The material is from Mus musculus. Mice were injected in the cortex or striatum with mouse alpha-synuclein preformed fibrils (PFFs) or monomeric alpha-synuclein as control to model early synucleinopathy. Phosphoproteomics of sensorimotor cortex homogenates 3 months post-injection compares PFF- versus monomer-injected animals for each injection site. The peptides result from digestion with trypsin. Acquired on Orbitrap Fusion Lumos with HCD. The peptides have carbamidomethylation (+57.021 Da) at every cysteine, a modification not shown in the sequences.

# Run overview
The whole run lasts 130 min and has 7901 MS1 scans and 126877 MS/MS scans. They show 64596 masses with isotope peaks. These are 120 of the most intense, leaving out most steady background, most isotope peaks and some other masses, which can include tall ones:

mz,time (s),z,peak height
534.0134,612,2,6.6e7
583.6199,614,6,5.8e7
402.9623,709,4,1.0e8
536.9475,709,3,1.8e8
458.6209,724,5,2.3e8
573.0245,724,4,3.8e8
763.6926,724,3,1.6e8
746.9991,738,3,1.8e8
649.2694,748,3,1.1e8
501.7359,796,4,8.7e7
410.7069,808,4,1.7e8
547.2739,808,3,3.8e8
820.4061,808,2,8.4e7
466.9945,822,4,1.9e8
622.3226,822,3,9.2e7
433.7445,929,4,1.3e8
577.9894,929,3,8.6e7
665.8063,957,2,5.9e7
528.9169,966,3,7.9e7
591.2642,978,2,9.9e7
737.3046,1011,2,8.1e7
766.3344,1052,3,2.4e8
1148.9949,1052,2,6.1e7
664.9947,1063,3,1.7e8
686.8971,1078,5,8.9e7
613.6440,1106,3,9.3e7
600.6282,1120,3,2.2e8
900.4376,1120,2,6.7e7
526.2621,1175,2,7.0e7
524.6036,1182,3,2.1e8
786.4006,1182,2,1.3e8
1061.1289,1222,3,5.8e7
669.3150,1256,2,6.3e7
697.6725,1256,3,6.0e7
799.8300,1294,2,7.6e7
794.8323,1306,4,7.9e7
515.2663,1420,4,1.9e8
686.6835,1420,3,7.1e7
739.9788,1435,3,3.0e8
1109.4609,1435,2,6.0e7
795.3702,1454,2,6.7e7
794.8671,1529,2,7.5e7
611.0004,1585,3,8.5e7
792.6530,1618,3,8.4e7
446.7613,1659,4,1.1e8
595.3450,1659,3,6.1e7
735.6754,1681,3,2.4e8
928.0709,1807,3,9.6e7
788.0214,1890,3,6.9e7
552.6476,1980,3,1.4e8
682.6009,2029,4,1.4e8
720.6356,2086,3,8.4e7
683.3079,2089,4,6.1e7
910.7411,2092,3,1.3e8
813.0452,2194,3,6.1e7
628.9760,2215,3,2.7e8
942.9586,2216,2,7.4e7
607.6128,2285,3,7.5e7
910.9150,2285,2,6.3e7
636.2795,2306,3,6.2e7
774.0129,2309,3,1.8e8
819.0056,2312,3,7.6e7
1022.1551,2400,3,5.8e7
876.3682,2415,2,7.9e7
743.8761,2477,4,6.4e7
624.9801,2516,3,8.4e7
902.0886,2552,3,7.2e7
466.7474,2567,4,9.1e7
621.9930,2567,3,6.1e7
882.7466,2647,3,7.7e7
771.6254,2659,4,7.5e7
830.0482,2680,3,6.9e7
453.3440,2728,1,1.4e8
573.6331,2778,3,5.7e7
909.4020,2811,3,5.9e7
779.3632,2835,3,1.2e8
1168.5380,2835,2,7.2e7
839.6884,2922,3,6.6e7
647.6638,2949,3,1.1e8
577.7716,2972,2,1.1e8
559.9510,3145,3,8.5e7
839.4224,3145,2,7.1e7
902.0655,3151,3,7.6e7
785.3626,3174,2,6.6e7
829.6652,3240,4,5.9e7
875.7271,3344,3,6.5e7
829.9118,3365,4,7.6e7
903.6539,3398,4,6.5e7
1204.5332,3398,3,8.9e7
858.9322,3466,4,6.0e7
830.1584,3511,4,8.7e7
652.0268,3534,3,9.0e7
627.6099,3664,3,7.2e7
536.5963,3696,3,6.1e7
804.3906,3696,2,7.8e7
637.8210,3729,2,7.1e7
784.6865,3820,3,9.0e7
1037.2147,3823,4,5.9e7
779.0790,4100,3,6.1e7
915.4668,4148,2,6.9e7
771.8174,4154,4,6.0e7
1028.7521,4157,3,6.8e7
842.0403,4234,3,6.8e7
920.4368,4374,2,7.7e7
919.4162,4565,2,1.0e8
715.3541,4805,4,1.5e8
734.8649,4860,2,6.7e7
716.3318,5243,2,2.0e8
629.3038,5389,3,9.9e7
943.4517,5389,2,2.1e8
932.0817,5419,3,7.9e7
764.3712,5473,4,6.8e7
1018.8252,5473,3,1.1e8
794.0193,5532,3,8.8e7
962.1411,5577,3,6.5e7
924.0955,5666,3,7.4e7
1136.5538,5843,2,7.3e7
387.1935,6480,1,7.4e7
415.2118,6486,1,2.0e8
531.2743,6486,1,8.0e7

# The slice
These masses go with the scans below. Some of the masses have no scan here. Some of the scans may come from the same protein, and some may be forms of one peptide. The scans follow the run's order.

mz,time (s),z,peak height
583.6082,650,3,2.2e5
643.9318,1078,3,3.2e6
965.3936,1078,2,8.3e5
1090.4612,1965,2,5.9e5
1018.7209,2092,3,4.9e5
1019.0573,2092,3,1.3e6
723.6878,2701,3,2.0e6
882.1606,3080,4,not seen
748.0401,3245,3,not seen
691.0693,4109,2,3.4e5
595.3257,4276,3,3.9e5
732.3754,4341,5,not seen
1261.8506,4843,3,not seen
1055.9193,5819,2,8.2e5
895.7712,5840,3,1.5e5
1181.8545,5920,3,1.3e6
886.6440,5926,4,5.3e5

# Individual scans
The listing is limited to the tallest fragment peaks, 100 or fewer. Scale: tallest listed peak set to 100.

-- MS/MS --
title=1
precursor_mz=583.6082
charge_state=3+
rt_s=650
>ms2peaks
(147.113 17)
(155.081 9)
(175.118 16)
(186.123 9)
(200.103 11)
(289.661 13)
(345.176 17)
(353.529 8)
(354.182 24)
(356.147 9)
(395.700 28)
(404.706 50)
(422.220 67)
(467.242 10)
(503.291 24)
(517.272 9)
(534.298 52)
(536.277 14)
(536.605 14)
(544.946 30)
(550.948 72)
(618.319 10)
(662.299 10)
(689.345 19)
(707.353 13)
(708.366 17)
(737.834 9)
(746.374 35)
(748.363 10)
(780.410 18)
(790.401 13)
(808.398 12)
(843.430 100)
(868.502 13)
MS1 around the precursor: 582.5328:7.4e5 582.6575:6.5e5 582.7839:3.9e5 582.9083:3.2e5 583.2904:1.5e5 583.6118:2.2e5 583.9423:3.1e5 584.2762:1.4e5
Peak labels: 175.12 y_1, 503.29 y_4, 618.32 y_5, 689.35 y_6, 345.18 y_6^2, 746.37 y_7, 843.43 y_8, 422.22 y_8^2, 289.66 b_5-98^2, 707.35 b_6-98, 354.18 b_6-98^2, 808.40 b_7-98, 404.71 b_7-98^2, 550.95 parent-98^3, 155.08 internal PG
Hits:
1) RSHS[+79.9663]KETPGADTQVR | 50%
2) RS[+79.9663]HSKETPGADTQVR | 45%
The doubt is over which residue is modified.

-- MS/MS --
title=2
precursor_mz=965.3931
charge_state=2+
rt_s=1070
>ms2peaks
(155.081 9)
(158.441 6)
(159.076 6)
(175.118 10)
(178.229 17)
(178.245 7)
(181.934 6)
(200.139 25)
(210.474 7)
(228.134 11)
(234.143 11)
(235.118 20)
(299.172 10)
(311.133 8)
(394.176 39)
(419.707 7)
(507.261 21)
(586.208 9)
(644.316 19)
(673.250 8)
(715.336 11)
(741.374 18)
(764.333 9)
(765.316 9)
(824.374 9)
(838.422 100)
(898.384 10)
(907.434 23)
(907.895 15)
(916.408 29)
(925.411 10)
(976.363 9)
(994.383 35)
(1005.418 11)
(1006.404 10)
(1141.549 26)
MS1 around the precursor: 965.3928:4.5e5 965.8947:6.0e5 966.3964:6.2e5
Peak labels: 234.14 y_2, 394.18 y_3, 507.26 y_4, 644.32 y_5, 741.37 y_6, 838.42 y_7, 1005.42 y_8, 764.33 y_14^2, 159.08 b_2, 907.43 y_8-98, 1141.55 y_10-98, 715.34 y_14-98^2, 586.21 b_7-18, 673.25 b_8-18, 994.38 b_11-98, 916.41 parent-98^2, 235.12 internal PH
Hits:
1) GTEDGSGSPHS[+79.9663]PPHLCSK | 98%

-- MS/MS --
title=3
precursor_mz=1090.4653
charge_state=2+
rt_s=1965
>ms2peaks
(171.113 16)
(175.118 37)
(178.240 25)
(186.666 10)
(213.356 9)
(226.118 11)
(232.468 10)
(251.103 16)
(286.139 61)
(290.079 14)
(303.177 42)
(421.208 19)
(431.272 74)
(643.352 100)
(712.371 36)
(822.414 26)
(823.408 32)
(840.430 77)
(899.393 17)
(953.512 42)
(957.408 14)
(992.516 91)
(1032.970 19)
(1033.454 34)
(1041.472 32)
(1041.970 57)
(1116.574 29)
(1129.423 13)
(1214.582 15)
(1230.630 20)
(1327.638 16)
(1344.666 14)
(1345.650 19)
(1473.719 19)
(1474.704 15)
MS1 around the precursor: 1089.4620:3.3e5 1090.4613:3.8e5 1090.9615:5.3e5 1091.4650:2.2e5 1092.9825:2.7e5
Peak labels: 175.12 y_1, 303.18 y_2, 431.27 y_3, 643.35 y_5, 171.11 b_2, 286.14 b_3, 1129.42 b_9, 712.37 y_6-98, 840.43 y_7-98, 953.51 y_8-98, 1116.57 y_9-98, 1230.63 y_10-98, 1344.67 y_11-98, 1473.72 y_12-98, 1041.47 parent-98^2, 290.08 internal CE, 1041.97 parent-98^2+i
Hits:
1) VADYCENNYIQS[+79.9663]PDKQR | 99%

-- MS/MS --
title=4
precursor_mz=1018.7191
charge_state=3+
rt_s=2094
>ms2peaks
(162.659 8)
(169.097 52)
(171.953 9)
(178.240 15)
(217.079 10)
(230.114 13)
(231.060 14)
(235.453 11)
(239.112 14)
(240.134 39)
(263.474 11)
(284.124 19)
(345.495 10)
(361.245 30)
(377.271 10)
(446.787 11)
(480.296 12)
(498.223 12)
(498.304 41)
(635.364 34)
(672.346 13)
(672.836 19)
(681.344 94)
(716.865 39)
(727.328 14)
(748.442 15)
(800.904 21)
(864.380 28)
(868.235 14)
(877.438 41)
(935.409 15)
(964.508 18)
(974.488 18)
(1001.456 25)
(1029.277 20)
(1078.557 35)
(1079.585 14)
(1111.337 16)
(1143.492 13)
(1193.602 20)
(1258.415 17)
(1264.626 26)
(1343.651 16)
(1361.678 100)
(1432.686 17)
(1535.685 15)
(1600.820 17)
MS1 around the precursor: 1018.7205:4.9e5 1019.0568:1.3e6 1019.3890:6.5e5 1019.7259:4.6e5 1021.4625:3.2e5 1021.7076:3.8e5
Peak labels: 361.25 y_3, 498.30 y_4, 635.36 y_5, 748.44 y_6, 964.51 y_8, 1078.56 y_9, 1193.60 y_10, 1264.63 y_11, 1361.68 y_12, 681.34 y_12^2, 716.87 y_13^2, 1600.82 y_15, 800.90 y_15^2, 230.11 b_2, 480.30 y_4-18, 1343.65 y_12-18, 672.35 y_12-18^2, 672.84 y_12-17^2, 868.24 b_8-98, 169.10 internal PA, 231.06 internal DD, 239.11 internal HT, 240.13 internal PAA, 284.12 internal PAD
Hits:
1) TQS[+79.9663]DDS[+79.9663]GDDDEEPAAPADNSELHHTLK | 95%

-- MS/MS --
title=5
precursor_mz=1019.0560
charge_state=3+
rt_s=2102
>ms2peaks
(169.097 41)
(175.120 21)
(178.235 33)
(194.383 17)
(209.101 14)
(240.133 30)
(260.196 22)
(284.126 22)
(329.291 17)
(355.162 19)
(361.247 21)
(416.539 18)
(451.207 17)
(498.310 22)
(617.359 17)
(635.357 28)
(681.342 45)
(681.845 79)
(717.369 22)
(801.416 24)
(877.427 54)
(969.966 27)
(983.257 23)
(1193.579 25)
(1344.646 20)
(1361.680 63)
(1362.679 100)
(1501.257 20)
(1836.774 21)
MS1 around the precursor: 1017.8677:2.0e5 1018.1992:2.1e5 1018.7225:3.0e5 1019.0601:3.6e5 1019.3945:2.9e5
Peak labels: 260.20 y_2, 361.25 y_3, 498.31 y_4, 635.36 y_5, 1193.58 y_10, 1361.68 y_12, 681.34 y_12^2, 617.36 y_5-18, 1344.65 y_12-17, 983.26 b_9-98, 240.13 internal PAA, 284.13 internal PAD, 355.16 internal APAD, 681.85 y_12^2+i, 1362.68 y_12+i
Hits:
1) T[+79.9663]QSDDS[+79.9663]GDDDEEPAAPADNSELHHTLK selected as M+1 | 40%
2) T[+79.9663]QS[+79.9663]DDSGDDDEEPAAPADNSELHHTLK selected as M+1 | 35%
3) TQS[+79.9663]DDS[+79.9663]GDDDEEPAAPADNSELHHTLK selected as M+1 | 10%
The doubt is over which residue is modified.

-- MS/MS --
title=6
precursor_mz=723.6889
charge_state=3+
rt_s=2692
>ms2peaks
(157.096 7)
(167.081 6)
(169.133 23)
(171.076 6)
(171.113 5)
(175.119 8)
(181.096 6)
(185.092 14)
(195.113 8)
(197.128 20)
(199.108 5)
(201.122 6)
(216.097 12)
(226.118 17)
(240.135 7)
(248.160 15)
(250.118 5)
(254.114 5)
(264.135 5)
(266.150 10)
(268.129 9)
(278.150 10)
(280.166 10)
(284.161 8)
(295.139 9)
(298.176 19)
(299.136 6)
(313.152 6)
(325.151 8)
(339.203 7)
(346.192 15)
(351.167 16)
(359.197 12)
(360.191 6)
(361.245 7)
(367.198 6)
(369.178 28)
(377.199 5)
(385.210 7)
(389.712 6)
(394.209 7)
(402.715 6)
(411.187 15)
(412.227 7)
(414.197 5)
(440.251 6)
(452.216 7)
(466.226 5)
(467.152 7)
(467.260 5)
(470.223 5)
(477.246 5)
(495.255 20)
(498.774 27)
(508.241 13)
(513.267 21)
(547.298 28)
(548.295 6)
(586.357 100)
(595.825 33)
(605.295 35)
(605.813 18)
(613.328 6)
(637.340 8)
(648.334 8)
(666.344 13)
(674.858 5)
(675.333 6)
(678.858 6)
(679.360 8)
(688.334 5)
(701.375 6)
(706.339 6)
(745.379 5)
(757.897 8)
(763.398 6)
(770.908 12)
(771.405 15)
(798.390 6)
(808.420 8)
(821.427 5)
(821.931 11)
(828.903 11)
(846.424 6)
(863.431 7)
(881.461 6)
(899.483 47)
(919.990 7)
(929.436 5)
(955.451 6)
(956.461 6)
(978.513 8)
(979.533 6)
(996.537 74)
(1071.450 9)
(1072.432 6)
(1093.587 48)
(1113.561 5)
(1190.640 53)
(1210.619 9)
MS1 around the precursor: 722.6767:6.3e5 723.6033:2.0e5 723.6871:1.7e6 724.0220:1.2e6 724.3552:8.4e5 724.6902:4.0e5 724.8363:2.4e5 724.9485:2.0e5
Peak labels: 248.16 y_2, 361.25 y_3, 586.36 y_5, 899.48 y_8, 996.54 y_9, 498.77 y_9^2, 1093.59 y_10, 547.30 y_10^2, 1190.64 y_11, 595.83 y_11^2, 828.90 y_15^2, 216.10 b_3, 313.15 b_4, 513.27 b_6, 637.34 y_12-98^2, 295.14 b_4-18, 394.21 b_5-18, 495.26 b_6-18, 157.10 internal SP-28, 167.08 internal SP-18, 169.13 internal PV-28, 171.11 internal TP-28, 181.10 internal TP-18, 185.09 internal SP, 195.11 internal PP, 197.13 internal PV, 199.11 internal TP, 201.12 internal VT, 226.12 internal PQ, 266.15 internal SPV-18, 280.17 internal PVT-18, 284.16 internal SPV, 298.18 internal PVT, 339.20 internal PQL, 385.21 internal SPVT, 411.19 internal PPTD, 440.25 internal PQLT, 467.15 internal PSTT[+79.9663], 508.24 internal PPPTD, 605.30 internal PPPPTD
Hits:
1) GASPVTPSTT[+79.9663]PPPPTDPQLTK | 80%
2) GASPVTPS[+79.9663]TTPPPPTDPQLTK | 15%
The doubt is over which residue is modified.

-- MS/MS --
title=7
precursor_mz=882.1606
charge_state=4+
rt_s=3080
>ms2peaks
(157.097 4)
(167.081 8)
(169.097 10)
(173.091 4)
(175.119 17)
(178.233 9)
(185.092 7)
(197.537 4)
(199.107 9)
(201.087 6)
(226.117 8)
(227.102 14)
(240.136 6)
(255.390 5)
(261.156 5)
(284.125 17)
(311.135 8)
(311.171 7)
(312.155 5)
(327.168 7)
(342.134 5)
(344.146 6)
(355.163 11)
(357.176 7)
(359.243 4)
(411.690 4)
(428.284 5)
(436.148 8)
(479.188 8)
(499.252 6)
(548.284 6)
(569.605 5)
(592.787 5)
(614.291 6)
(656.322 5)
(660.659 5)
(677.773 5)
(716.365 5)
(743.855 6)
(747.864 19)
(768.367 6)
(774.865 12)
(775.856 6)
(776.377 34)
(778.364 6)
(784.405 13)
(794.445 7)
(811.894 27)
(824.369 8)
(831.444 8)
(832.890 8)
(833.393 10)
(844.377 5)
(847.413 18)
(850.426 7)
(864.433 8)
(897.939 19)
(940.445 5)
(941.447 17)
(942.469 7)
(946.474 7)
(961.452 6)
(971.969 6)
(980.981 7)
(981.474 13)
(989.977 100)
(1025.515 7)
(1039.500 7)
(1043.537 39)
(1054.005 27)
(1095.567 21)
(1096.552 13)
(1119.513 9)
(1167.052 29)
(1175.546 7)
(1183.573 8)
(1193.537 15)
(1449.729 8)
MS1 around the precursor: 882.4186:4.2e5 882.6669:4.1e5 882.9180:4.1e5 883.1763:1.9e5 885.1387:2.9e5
Peak labels: 175.12 y_1, 614.29 y_11^2, 747.86 y_14^2, 776.38 y_15^2, 811.89 y_16^2, 847.41 y_17^2, 897.94 y_18^2, 941.45 y_19^2, 989.98 y_20^2, 1025.52 y_21^2, 1054.01 y_22^2, 1167.05 y_24^2, 778.36 y_24^3, 1039.50 y_32^3, 1193.54 b_11, 980.98 y_20-18^2, 981.47 y_20-17^2, 312.16 b_3-98, 794.45 b_8-98, 961.45 b_9-18, 1095.57 b_11-98, 1175.55 b_11-18, 548.28 b_11-98^2, 1449.73 b_15-98, 157.10 internal PS-28, 167.08 internal PS-18, 169.10 internal AP, 173.09 internal TA, 185.09 internal PS, 199.11 internal PE-28, 226.12 internal GAP, 227.10 internal PE, 284.13 internal PEG, 355.16 internal PEGA, 357.18 internal APST
Hits:
1) S[+79.9663]LEKGPSLSVDPEGAPSTAAGPGLPHGEGSTACRR | 70%
2) SLEKGPS[+79.9663]LSVDPEGAPSTAAGPGLPHGEGSTACRR | 10%
3) SLEKGPSLS[+79.9663]VDPEGAPSTAAGPGLPHGEGSTACRR | 5%
The doubt is over which residue is modified.

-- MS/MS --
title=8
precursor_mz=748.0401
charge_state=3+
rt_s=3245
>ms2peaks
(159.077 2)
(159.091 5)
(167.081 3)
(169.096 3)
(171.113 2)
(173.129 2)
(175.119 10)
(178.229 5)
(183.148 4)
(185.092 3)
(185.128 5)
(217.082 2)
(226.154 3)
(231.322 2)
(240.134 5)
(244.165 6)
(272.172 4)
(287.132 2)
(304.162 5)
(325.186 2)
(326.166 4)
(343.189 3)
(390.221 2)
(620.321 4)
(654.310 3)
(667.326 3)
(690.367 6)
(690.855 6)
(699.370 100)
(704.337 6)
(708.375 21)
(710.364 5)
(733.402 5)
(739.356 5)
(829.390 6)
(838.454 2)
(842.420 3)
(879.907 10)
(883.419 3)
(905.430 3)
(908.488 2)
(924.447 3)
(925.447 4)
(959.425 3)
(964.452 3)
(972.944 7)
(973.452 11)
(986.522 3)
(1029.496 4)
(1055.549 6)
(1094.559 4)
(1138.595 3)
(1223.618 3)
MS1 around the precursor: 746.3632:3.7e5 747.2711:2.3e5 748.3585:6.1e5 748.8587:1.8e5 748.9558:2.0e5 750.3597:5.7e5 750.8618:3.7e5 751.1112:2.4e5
Peak labels: 175.12 y_1, 1138.60 y_10, 829.39 y_14^2, 879.91 y_15^2, 972.94 y_16^2, 1029.50 y_17^2, 185.13 b_2, 964.45 y_16-17^2, 159.09 Imm-W, 973.45 y_16^2+i
Hits:
1) IAIWTTECENRDAVTHIGR | 90%

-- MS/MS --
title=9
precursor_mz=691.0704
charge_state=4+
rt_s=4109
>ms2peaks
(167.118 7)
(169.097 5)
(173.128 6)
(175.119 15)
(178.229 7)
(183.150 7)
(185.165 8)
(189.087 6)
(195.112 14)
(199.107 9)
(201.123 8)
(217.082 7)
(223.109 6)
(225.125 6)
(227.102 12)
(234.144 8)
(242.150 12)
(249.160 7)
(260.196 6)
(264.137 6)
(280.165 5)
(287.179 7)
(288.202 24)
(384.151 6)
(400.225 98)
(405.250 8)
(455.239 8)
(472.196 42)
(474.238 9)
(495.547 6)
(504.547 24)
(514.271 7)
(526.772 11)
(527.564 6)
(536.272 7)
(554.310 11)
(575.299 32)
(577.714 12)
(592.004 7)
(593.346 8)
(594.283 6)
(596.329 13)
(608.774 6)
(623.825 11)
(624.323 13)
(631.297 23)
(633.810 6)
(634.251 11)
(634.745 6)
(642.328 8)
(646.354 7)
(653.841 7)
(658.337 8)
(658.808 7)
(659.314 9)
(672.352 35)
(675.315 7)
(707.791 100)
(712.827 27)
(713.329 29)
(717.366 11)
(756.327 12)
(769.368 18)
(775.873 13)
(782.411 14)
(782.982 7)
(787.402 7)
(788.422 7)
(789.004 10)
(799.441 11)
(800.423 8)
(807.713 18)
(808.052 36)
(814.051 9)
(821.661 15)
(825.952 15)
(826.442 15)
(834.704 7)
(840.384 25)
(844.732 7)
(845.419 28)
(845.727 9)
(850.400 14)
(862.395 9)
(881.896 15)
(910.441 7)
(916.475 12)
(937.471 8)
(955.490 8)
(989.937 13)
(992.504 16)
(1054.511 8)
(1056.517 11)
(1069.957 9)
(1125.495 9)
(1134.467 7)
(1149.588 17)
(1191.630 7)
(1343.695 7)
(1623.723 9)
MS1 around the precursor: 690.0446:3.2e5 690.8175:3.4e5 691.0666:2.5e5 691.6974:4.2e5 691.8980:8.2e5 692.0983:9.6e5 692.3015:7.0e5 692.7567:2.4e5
Peak labels: 175.12 y_1, 288.20 y_2, 287.18 y_4^2, 799.44 y_6, 400.23 y_6^2, 631.30 y_10^2, 712.83 y_11^2, 769.37 y_12^2, 242.15 b_2, 782.41 y_6-17, 225.13 b_2-17, 1054.51 b_9-98, 1134.47 b_9-18, 713.33 y_11^2+i
Hits:
1) LQNLRAS[+79.9663]CEALYSEMDPEERLR selected as M+1 | 90%

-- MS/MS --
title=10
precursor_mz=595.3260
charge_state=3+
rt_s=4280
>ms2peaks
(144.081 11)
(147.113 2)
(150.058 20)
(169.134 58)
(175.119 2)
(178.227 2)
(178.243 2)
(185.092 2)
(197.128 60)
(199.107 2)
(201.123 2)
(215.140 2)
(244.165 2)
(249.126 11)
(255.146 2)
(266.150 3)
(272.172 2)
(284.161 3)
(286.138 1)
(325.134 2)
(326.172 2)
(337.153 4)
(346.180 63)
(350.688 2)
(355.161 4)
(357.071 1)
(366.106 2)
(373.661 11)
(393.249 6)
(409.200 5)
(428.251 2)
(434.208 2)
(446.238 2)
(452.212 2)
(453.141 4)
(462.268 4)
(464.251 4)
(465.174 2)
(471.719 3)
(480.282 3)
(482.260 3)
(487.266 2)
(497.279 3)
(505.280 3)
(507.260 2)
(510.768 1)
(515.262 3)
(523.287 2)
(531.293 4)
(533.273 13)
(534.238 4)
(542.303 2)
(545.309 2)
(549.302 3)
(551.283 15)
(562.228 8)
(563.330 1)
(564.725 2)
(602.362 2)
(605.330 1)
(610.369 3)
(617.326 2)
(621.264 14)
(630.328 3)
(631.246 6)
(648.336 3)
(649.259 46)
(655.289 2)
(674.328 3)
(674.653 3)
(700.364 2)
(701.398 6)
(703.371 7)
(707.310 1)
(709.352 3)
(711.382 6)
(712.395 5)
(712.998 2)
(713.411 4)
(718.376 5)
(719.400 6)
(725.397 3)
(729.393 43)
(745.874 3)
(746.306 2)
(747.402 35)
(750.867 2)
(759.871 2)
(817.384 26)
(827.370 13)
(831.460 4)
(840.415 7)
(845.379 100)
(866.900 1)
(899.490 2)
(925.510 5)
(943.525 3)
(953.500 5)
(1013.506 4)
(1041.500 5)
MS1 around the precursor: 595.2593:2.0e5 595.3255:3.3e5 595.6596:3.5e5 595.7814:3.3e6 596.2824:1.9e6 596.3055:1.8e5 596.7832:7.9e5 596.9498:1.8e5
Peak labels: 147.11 y_1, 497.28 y_5, 610.37 y_6, 725.40 y_7, 840.42 y_8, 953.50 y_9, 617.33 b_5, 718.38 b_6, 831.46 b_7, 700.36 b_6-18, 350.69 b_6-18^2
Hits:
1) KPIDYTILDDIGHGVK | 90%

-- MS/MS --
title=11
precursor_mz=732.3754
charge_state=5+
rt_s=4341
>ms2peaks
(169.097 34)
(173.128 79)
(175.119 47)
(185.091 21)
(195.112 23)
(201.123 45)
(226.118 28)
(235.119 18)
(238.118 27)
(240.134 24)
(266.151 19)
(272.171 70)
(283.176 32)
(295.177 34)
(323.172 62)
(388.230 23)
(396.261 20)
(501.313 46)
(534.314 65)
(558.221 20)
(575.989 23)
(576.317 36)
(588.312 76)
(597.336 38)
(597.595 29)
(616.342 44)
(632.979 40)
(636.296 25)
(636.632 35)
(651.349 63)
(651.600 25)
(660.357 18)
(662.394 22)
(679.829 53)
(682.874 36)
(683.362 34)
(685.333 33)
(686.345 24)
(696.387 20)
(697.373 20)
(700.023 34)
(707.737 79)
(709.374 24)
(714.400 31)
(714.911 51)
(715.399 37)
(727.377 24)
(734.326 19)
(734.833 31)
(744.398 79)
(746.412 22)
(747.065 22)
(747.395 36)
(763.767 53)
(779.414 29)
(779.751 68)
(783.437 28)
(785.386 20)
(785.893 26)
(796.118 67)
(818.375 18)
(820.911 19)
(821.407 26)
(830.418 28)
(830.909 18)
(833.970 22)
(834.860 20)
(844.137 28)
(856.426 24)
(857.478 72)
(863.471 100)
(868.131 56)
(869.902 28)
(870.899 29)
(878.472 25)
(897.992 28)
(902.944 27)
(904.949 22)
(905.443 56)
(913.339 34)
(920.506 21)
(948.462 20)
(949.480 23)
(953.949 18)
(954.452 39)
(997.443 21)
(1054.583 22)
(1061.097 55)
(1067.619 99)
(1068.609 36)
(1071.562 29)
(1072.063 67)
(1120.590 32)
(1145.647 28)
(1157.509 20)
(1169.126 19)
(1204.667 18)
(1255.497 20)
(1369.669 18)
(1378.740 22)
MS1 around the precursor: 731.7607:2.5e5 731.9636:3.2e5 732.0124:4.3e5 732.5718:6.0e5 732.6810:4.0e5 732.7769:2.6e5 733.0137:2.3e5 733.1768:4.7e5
Peak labels: 175.12 y_1, 388.23 y_4, 501.31 y_5, 616.34 y_6, 744.40 y_7, 857.48 y_8, 1067.62 y_10, 534.31 y_10^2, 1204.67 y_11, 1378.74 y_13, 746.41 y_14^2, 863.47 y_16^2, 575.99 y_16^3, 1061.10 y_20^2, 707.74 y_20^3, 763.77 y_22^3, 796.12 y_23^3, 844.14 y_25^3, 727.38 y_7-17, 913.34 b_7-17, 1255.50 b_11-17, 636.30 b_12-98^2, 226.12 internal APG, 266.15 internal PPA, 283.18 internal PGK, 323.17 internal GPPA, 396.26 internal PGKL
Hits:
1) QES[+79.9663]FTKEPTSGPPAPGKLPHISSHPLLQDLAAAR | 50%
2) QESFT[+79.9663]KEPTSGPPAPGKLPHISSHPLLQDLAAAR | 20%
3) QESFTKEPTS[+79.9663]GPPAPGKLPHISSHPLLQDLAAAR | 10%
4) QESFTKEPT[+79.9663]SGPPAPGKLPHISSHPLLQDLAAAR | 5%
The doubt is over which residue is modified.

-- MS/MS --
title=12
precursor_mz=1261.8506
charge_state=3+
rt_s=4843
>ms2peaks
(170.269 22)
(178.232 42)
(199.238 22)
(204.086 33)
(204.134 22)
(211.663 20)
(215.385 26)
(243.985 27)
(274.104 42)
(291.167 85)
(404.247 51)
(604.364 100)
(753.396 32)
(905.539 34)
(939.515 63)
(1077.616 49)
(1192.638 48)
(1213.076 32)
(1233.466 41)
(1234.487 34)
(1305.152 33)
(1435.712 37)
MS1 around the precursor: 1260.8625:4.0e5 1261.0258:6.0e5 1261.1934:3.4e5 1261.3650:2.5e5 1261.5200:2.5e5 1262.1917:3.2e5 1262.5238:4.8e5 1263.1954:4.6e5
Peak labels: 204.13 y_2, 291.17 y_3, 404.25 y_4, 604.36 y_6, 905.54 y_9, 1077.62 y_11, 1192.64 y_12, 274.10 b_3, 1233.47 b_12
Hits:
1) SADECDGGSTPRPPEDS[+79.9663]LSGDS[+79.9663]DVDTASTISLLSGK | 10%
2) SADECDGGSTPRPPEDSLS[+79.9663]GDS[+79.9663]DVDTASTISLLSGK | 10%
3) SADECDGGSTPRPPEDS[+79.9663]LS[+79.9663]GDSDVDTASTISLLSGK | 10%
4) SADECDGGST[+79.9663]PRPPEDSLSGDS[+79.9663]DVDTASTISLLSGK | 10%
The doubt is over which residue is modified.

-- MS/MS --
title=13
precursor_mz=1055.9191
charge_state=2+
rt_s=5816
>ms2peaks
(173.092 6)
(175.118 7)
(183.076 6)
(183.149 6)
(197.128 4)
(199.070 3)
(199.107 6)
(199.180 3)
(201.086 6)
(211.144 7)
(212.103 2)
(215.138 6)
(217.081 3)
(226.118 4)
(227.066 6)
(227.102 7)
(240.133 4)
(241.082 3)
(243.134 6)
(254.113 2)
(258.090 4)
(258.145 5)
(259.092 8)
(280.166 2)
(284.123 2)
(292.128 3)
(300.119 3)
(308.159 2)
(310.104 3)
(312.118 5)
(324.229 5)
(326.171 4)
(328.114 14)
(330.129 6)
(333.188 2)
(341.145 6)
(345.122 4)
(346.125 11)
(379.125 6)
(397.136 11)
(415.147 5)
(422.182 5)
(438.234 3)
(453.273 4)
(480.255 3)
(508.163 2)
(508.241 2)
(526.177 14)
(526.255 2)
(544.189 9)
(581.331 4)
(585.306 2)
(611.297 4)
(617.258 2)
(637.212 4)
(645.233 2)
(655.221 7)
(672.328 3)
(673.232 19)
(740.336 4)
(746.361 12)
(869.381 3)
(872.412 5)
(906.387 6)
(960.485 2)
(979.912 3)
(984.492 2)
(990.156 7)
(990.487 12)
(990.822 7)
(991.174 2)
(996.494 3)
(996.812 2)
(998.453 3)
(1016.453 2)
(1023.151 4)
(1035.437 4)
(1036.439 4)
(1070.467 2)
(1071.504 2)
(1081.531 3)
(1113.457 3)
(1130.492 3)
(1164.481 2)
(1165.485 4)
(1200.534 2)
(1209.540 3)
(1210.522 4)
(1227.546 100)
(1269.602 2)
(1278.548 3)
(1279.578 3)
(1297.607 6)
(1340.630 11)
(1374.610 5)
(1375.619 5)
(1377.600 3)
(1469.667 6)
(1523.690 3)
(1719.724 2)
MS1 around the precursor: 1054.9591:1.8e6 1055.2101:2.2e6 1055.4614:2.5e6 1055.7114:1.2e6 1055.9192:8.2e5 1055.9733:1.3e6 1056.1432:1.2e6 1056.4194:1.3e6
Peak labels: 175.12 y_1, 333.19 y_3, 480.26 y_4, 611.30 y_5, 740.34 y_6, 869.38 y_7, 1016.45 y_8, 1130.49 y_9, 1227.55 y_10, 1340.63 y_11, 1469.67 y_12, 346.13 b_3, 1113.46 y_9-17, 1209.54 y_10-18, 1210.52 y_10-17, 227.07 b_2-18, 328.11 b_3-18, 415.15 b_4-98, 544.19 b_5-98, 673.23 b_6-98, 217.08 a_2, 617.26 internal PNFEE
Hits:
1) [+42.0106]-SDTS[+79.9663]EEIPNFEEMFASR | 65%
2) [+42.0106]-S[+79.9663]DTSEEIPNFEEMFASR | 25%
3) [+42.0106]-SDT[+79.9663]SEEIPNFEEMFASR | 5%
The doubt is over which residue is modified.

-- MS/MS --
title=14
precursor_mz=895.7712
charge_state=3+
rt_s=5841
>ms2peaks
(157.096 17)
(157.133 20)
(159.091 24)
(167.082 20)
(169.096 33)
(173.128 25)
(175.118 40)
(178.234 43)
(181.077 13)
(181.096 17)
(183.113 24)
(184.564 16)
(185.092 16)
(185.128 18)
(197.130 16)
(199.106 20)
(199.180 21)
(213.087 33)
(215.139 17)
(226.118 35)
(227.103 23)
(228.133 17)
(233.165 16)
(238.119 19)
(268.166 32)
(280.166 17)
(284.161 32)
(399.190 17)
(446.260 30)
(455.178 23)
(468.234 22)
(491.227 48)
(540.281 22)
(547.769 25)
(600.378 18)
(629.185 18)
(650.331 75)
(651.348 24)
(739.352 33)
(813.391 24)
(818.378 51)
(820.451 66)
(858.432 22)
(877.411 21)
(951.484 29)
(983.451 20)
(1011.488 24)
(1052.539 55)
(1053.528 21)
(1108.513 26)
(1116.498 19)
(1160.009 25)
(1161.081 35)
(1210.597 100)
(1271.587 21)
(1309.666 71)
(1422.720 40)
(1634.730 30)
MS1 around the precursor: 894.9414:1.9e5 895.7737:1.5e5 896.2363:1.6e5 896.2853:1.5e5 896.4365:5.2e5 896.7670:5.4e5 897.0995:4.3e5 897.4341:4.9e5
Peak labels: 175.12 y_1, 820.45 y_8, 951.48 y_9, 1052.54 y_10, 1210.60 y_12, 1309.67 y_13, 185.13 b_2, 280.17 y_5-18^2, 268.17 b_3-98, 157.13 a_2
Hits:
1) LAT[+79.9663]PTYGDLNHLVSATMSGVTTSLR | 45%
2) LATPTY[+79.9663]GDLNHLVSATMSGVTTSLR | 30%
3) LATPT[+79.9663]YGDLNHLVSATMSGVTTSLR | 10%
The doubt is over which residue is modified.

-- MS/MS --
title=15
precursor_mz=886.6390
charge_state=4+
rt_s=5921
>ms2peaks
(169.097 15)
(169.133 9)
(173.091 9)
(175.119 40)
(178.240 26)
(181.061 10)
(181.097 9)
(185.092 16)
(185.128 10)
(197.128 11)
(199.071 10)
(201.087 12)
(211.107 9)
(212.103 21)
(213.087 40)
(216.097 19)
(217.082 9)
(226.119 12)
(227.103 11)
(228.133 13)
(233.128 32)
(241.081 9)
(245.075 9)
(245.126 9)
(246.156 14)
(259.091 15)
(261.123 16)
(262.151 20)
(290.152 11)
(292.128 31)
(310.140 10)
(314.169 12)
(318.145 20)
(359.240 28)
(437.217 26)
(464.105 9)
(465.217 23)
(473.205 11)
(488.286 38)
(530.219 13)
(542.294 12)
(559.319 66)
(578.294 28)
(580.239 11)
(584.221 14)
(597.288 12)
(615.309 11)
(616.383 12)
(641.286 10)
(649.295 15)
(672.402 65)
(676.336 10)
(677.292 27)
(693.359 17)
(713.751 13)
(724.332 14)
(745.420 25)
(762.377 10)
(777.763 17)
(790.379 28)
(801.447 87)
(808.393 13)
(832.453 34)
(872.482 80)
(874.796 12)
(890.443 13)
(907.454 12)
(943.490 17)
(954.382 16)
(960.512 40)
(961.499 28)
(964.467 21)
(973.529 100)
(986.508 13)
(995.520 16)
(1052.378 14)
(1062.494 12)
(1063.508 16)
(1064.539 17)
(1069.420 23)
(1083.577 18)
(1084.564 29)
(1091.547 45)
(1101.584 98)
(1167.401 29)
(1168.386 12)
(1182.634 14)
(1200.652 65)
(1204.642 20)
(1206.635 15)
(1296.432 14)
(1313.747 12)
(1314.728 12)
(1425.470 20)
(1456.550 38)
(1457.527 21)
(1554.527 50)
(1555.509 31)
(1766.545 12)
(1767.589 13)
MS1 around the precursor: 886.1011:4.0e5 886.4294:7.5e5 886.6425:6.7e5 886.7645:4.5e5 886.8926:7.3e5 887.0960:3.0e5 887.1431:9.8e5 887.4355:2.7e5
Peak labels: 175.12 y_1, 246.16 y_2, 359.24 y_3, 488.29 y_4, 559.32 y_5, 672.40 y_6, 801.45 y_7, 872.48 y_8, 973.53 y_9, 1101.58 y_10, 1200.65 y_11, 1313.75 y_12, 995.52 y_18^2, 216.10 b_2, 1052.38 b_9, 1167.40 b_10, 1296.43 b_11, 1425.47 b_12, 1554.53 b_13, 777.76 b_13^2, 542.29 y_5-17, 1083.58 y_10-18, 1084.56 y_10-17, 1182.63 y_11-18, 986.51 y_18-18^2, 199.07 b_2-17, 724.33 b_7-98, 954.38 b_9-98, 1069.42 b_10-98, 1456.55 b_13-98, 874.80 b_15-18^2, 245.13 a_3, 173.09 internal TA, 185.09 internal PD-28, 185.13 internal IA, 201.09 internal AE, 213.09 internal PD, 217.08 internal DE-28, 227.10 internal EP, 228.13 internal VQ, 233.13 internal PY-28, 241.08 internal EE-18, 245.08 internal DE, 259.09 internal EE, 261.12 internal PY, 310.14 internal PDP, 314.17 internal AEI, 318.15 internal PYG, 473.21 internal PDPY, 578.29 internal PYGFI, 677.29 internal PDPYGF
Hits:
1) SQGPRDT[+79.9663]DDDEEEPDPYGFIVQTAEIAEIAR | 98%

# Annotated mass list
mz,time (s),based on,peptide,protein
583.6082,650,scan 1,RSHS[+79.9663]KETPGADTQVR (site uncertain),Cacna1b
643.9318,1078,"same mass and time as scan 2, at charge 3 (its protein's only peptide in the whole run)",GTEDGSGSPHS[+79.9663]PPHLCSK,Wnk1 (rests on one peptide)
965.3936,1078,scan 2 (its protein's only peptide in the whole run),GTEDGSGSPHS[+79.9663]PPHLCSK,Wnk1 (rests on one peptide)
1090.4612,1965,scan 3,VADYCENNYIQS[+79.9663]PDKQR,Abi2
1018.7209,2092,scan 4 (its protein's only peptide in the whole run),TQS[+79.9663]DDS[+79.9663]GDDDEEPAAPADNSELHHTLK,Osbp2 (rests on one peptide)
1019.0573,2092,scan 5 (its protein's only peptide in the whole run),T[+79.9663]QSDDS[+79.9663]GDDDEEPAAPADNSELHHTLK selected as M+1 (site uncertain),Osbp2 (rests on one peptide)
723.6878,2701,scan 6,GASPVTPSTT[+79.9663]PPPPTDPQLTK (site uncertain),Cep170b
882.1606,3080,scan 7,S[+79.9663]LEKGPSLSVDPEGAPSTAAGPGLPHGEGSTACRR (site uncertain),Cacna1b
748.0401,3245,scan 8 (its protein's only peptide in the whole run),IAIWTTECENRDAVTHIGR,Eif4e (rests on one peptide)
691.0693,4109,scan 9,LQNLRAS[+79.9663]CEALYSEMDPEERLR selected as M+1,Cacna1b
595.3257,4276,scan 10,KPIDYTILDDIGHGVK,Abi2
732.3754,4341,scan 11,QES[+79.9663]FTKEPTSGPPAPGKLPHISSHPLLQDLAAAR (site uncertain),Cep170b
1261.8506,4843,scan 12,SADECDGGSTPRPPEDS[+79.9663]LSGDS[+79.9663]DVDTASTISLLSGK (only a guess),"Cep170b, if the peptide is right"
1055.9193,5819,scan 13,[+42.0106]-SDTS[+79.9663]EEIPNFEEMFASR (site uncertain),Ramac
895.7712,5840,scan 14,LAT[+79.9663]PTYGDLNHLVSATMSGVTTSLR (site uncertain),Tubb3
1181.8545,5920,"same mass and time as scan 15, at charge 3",SQGPRDT[+79.9663]DDDEEEPDPYGFIVQTAEIAEIAR,Cep170b
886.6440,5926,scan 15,SQGPRDT[+79.9663]DDDEEEPDPYGFIVQTAEIAEIAR,Cep170b

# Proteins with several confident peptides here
- Scans 1, 7 and 9: 3 peptides of Voltage-dependent N-type calcium channel subunit alpha-1B (Cacna1b, O55017). These scans cover residues 777-798, 889-903 and 2056-2090 of its 2327 residues.
- Scans 3 and 10: 2 peptides of Abl interactor 2 (Abi2, P62484). These scans cover residues 29-45 and 139-154 of its 446 residues.
- Scans 6, 11 and 15: 3 peptides of Centrosomal protein of 170 kDa protein B (Cep170b, Q80U49). These scans cover residues 532-552, 860-893 and 1283-1313 of its 1574 residues. Scan 12 may belong here too.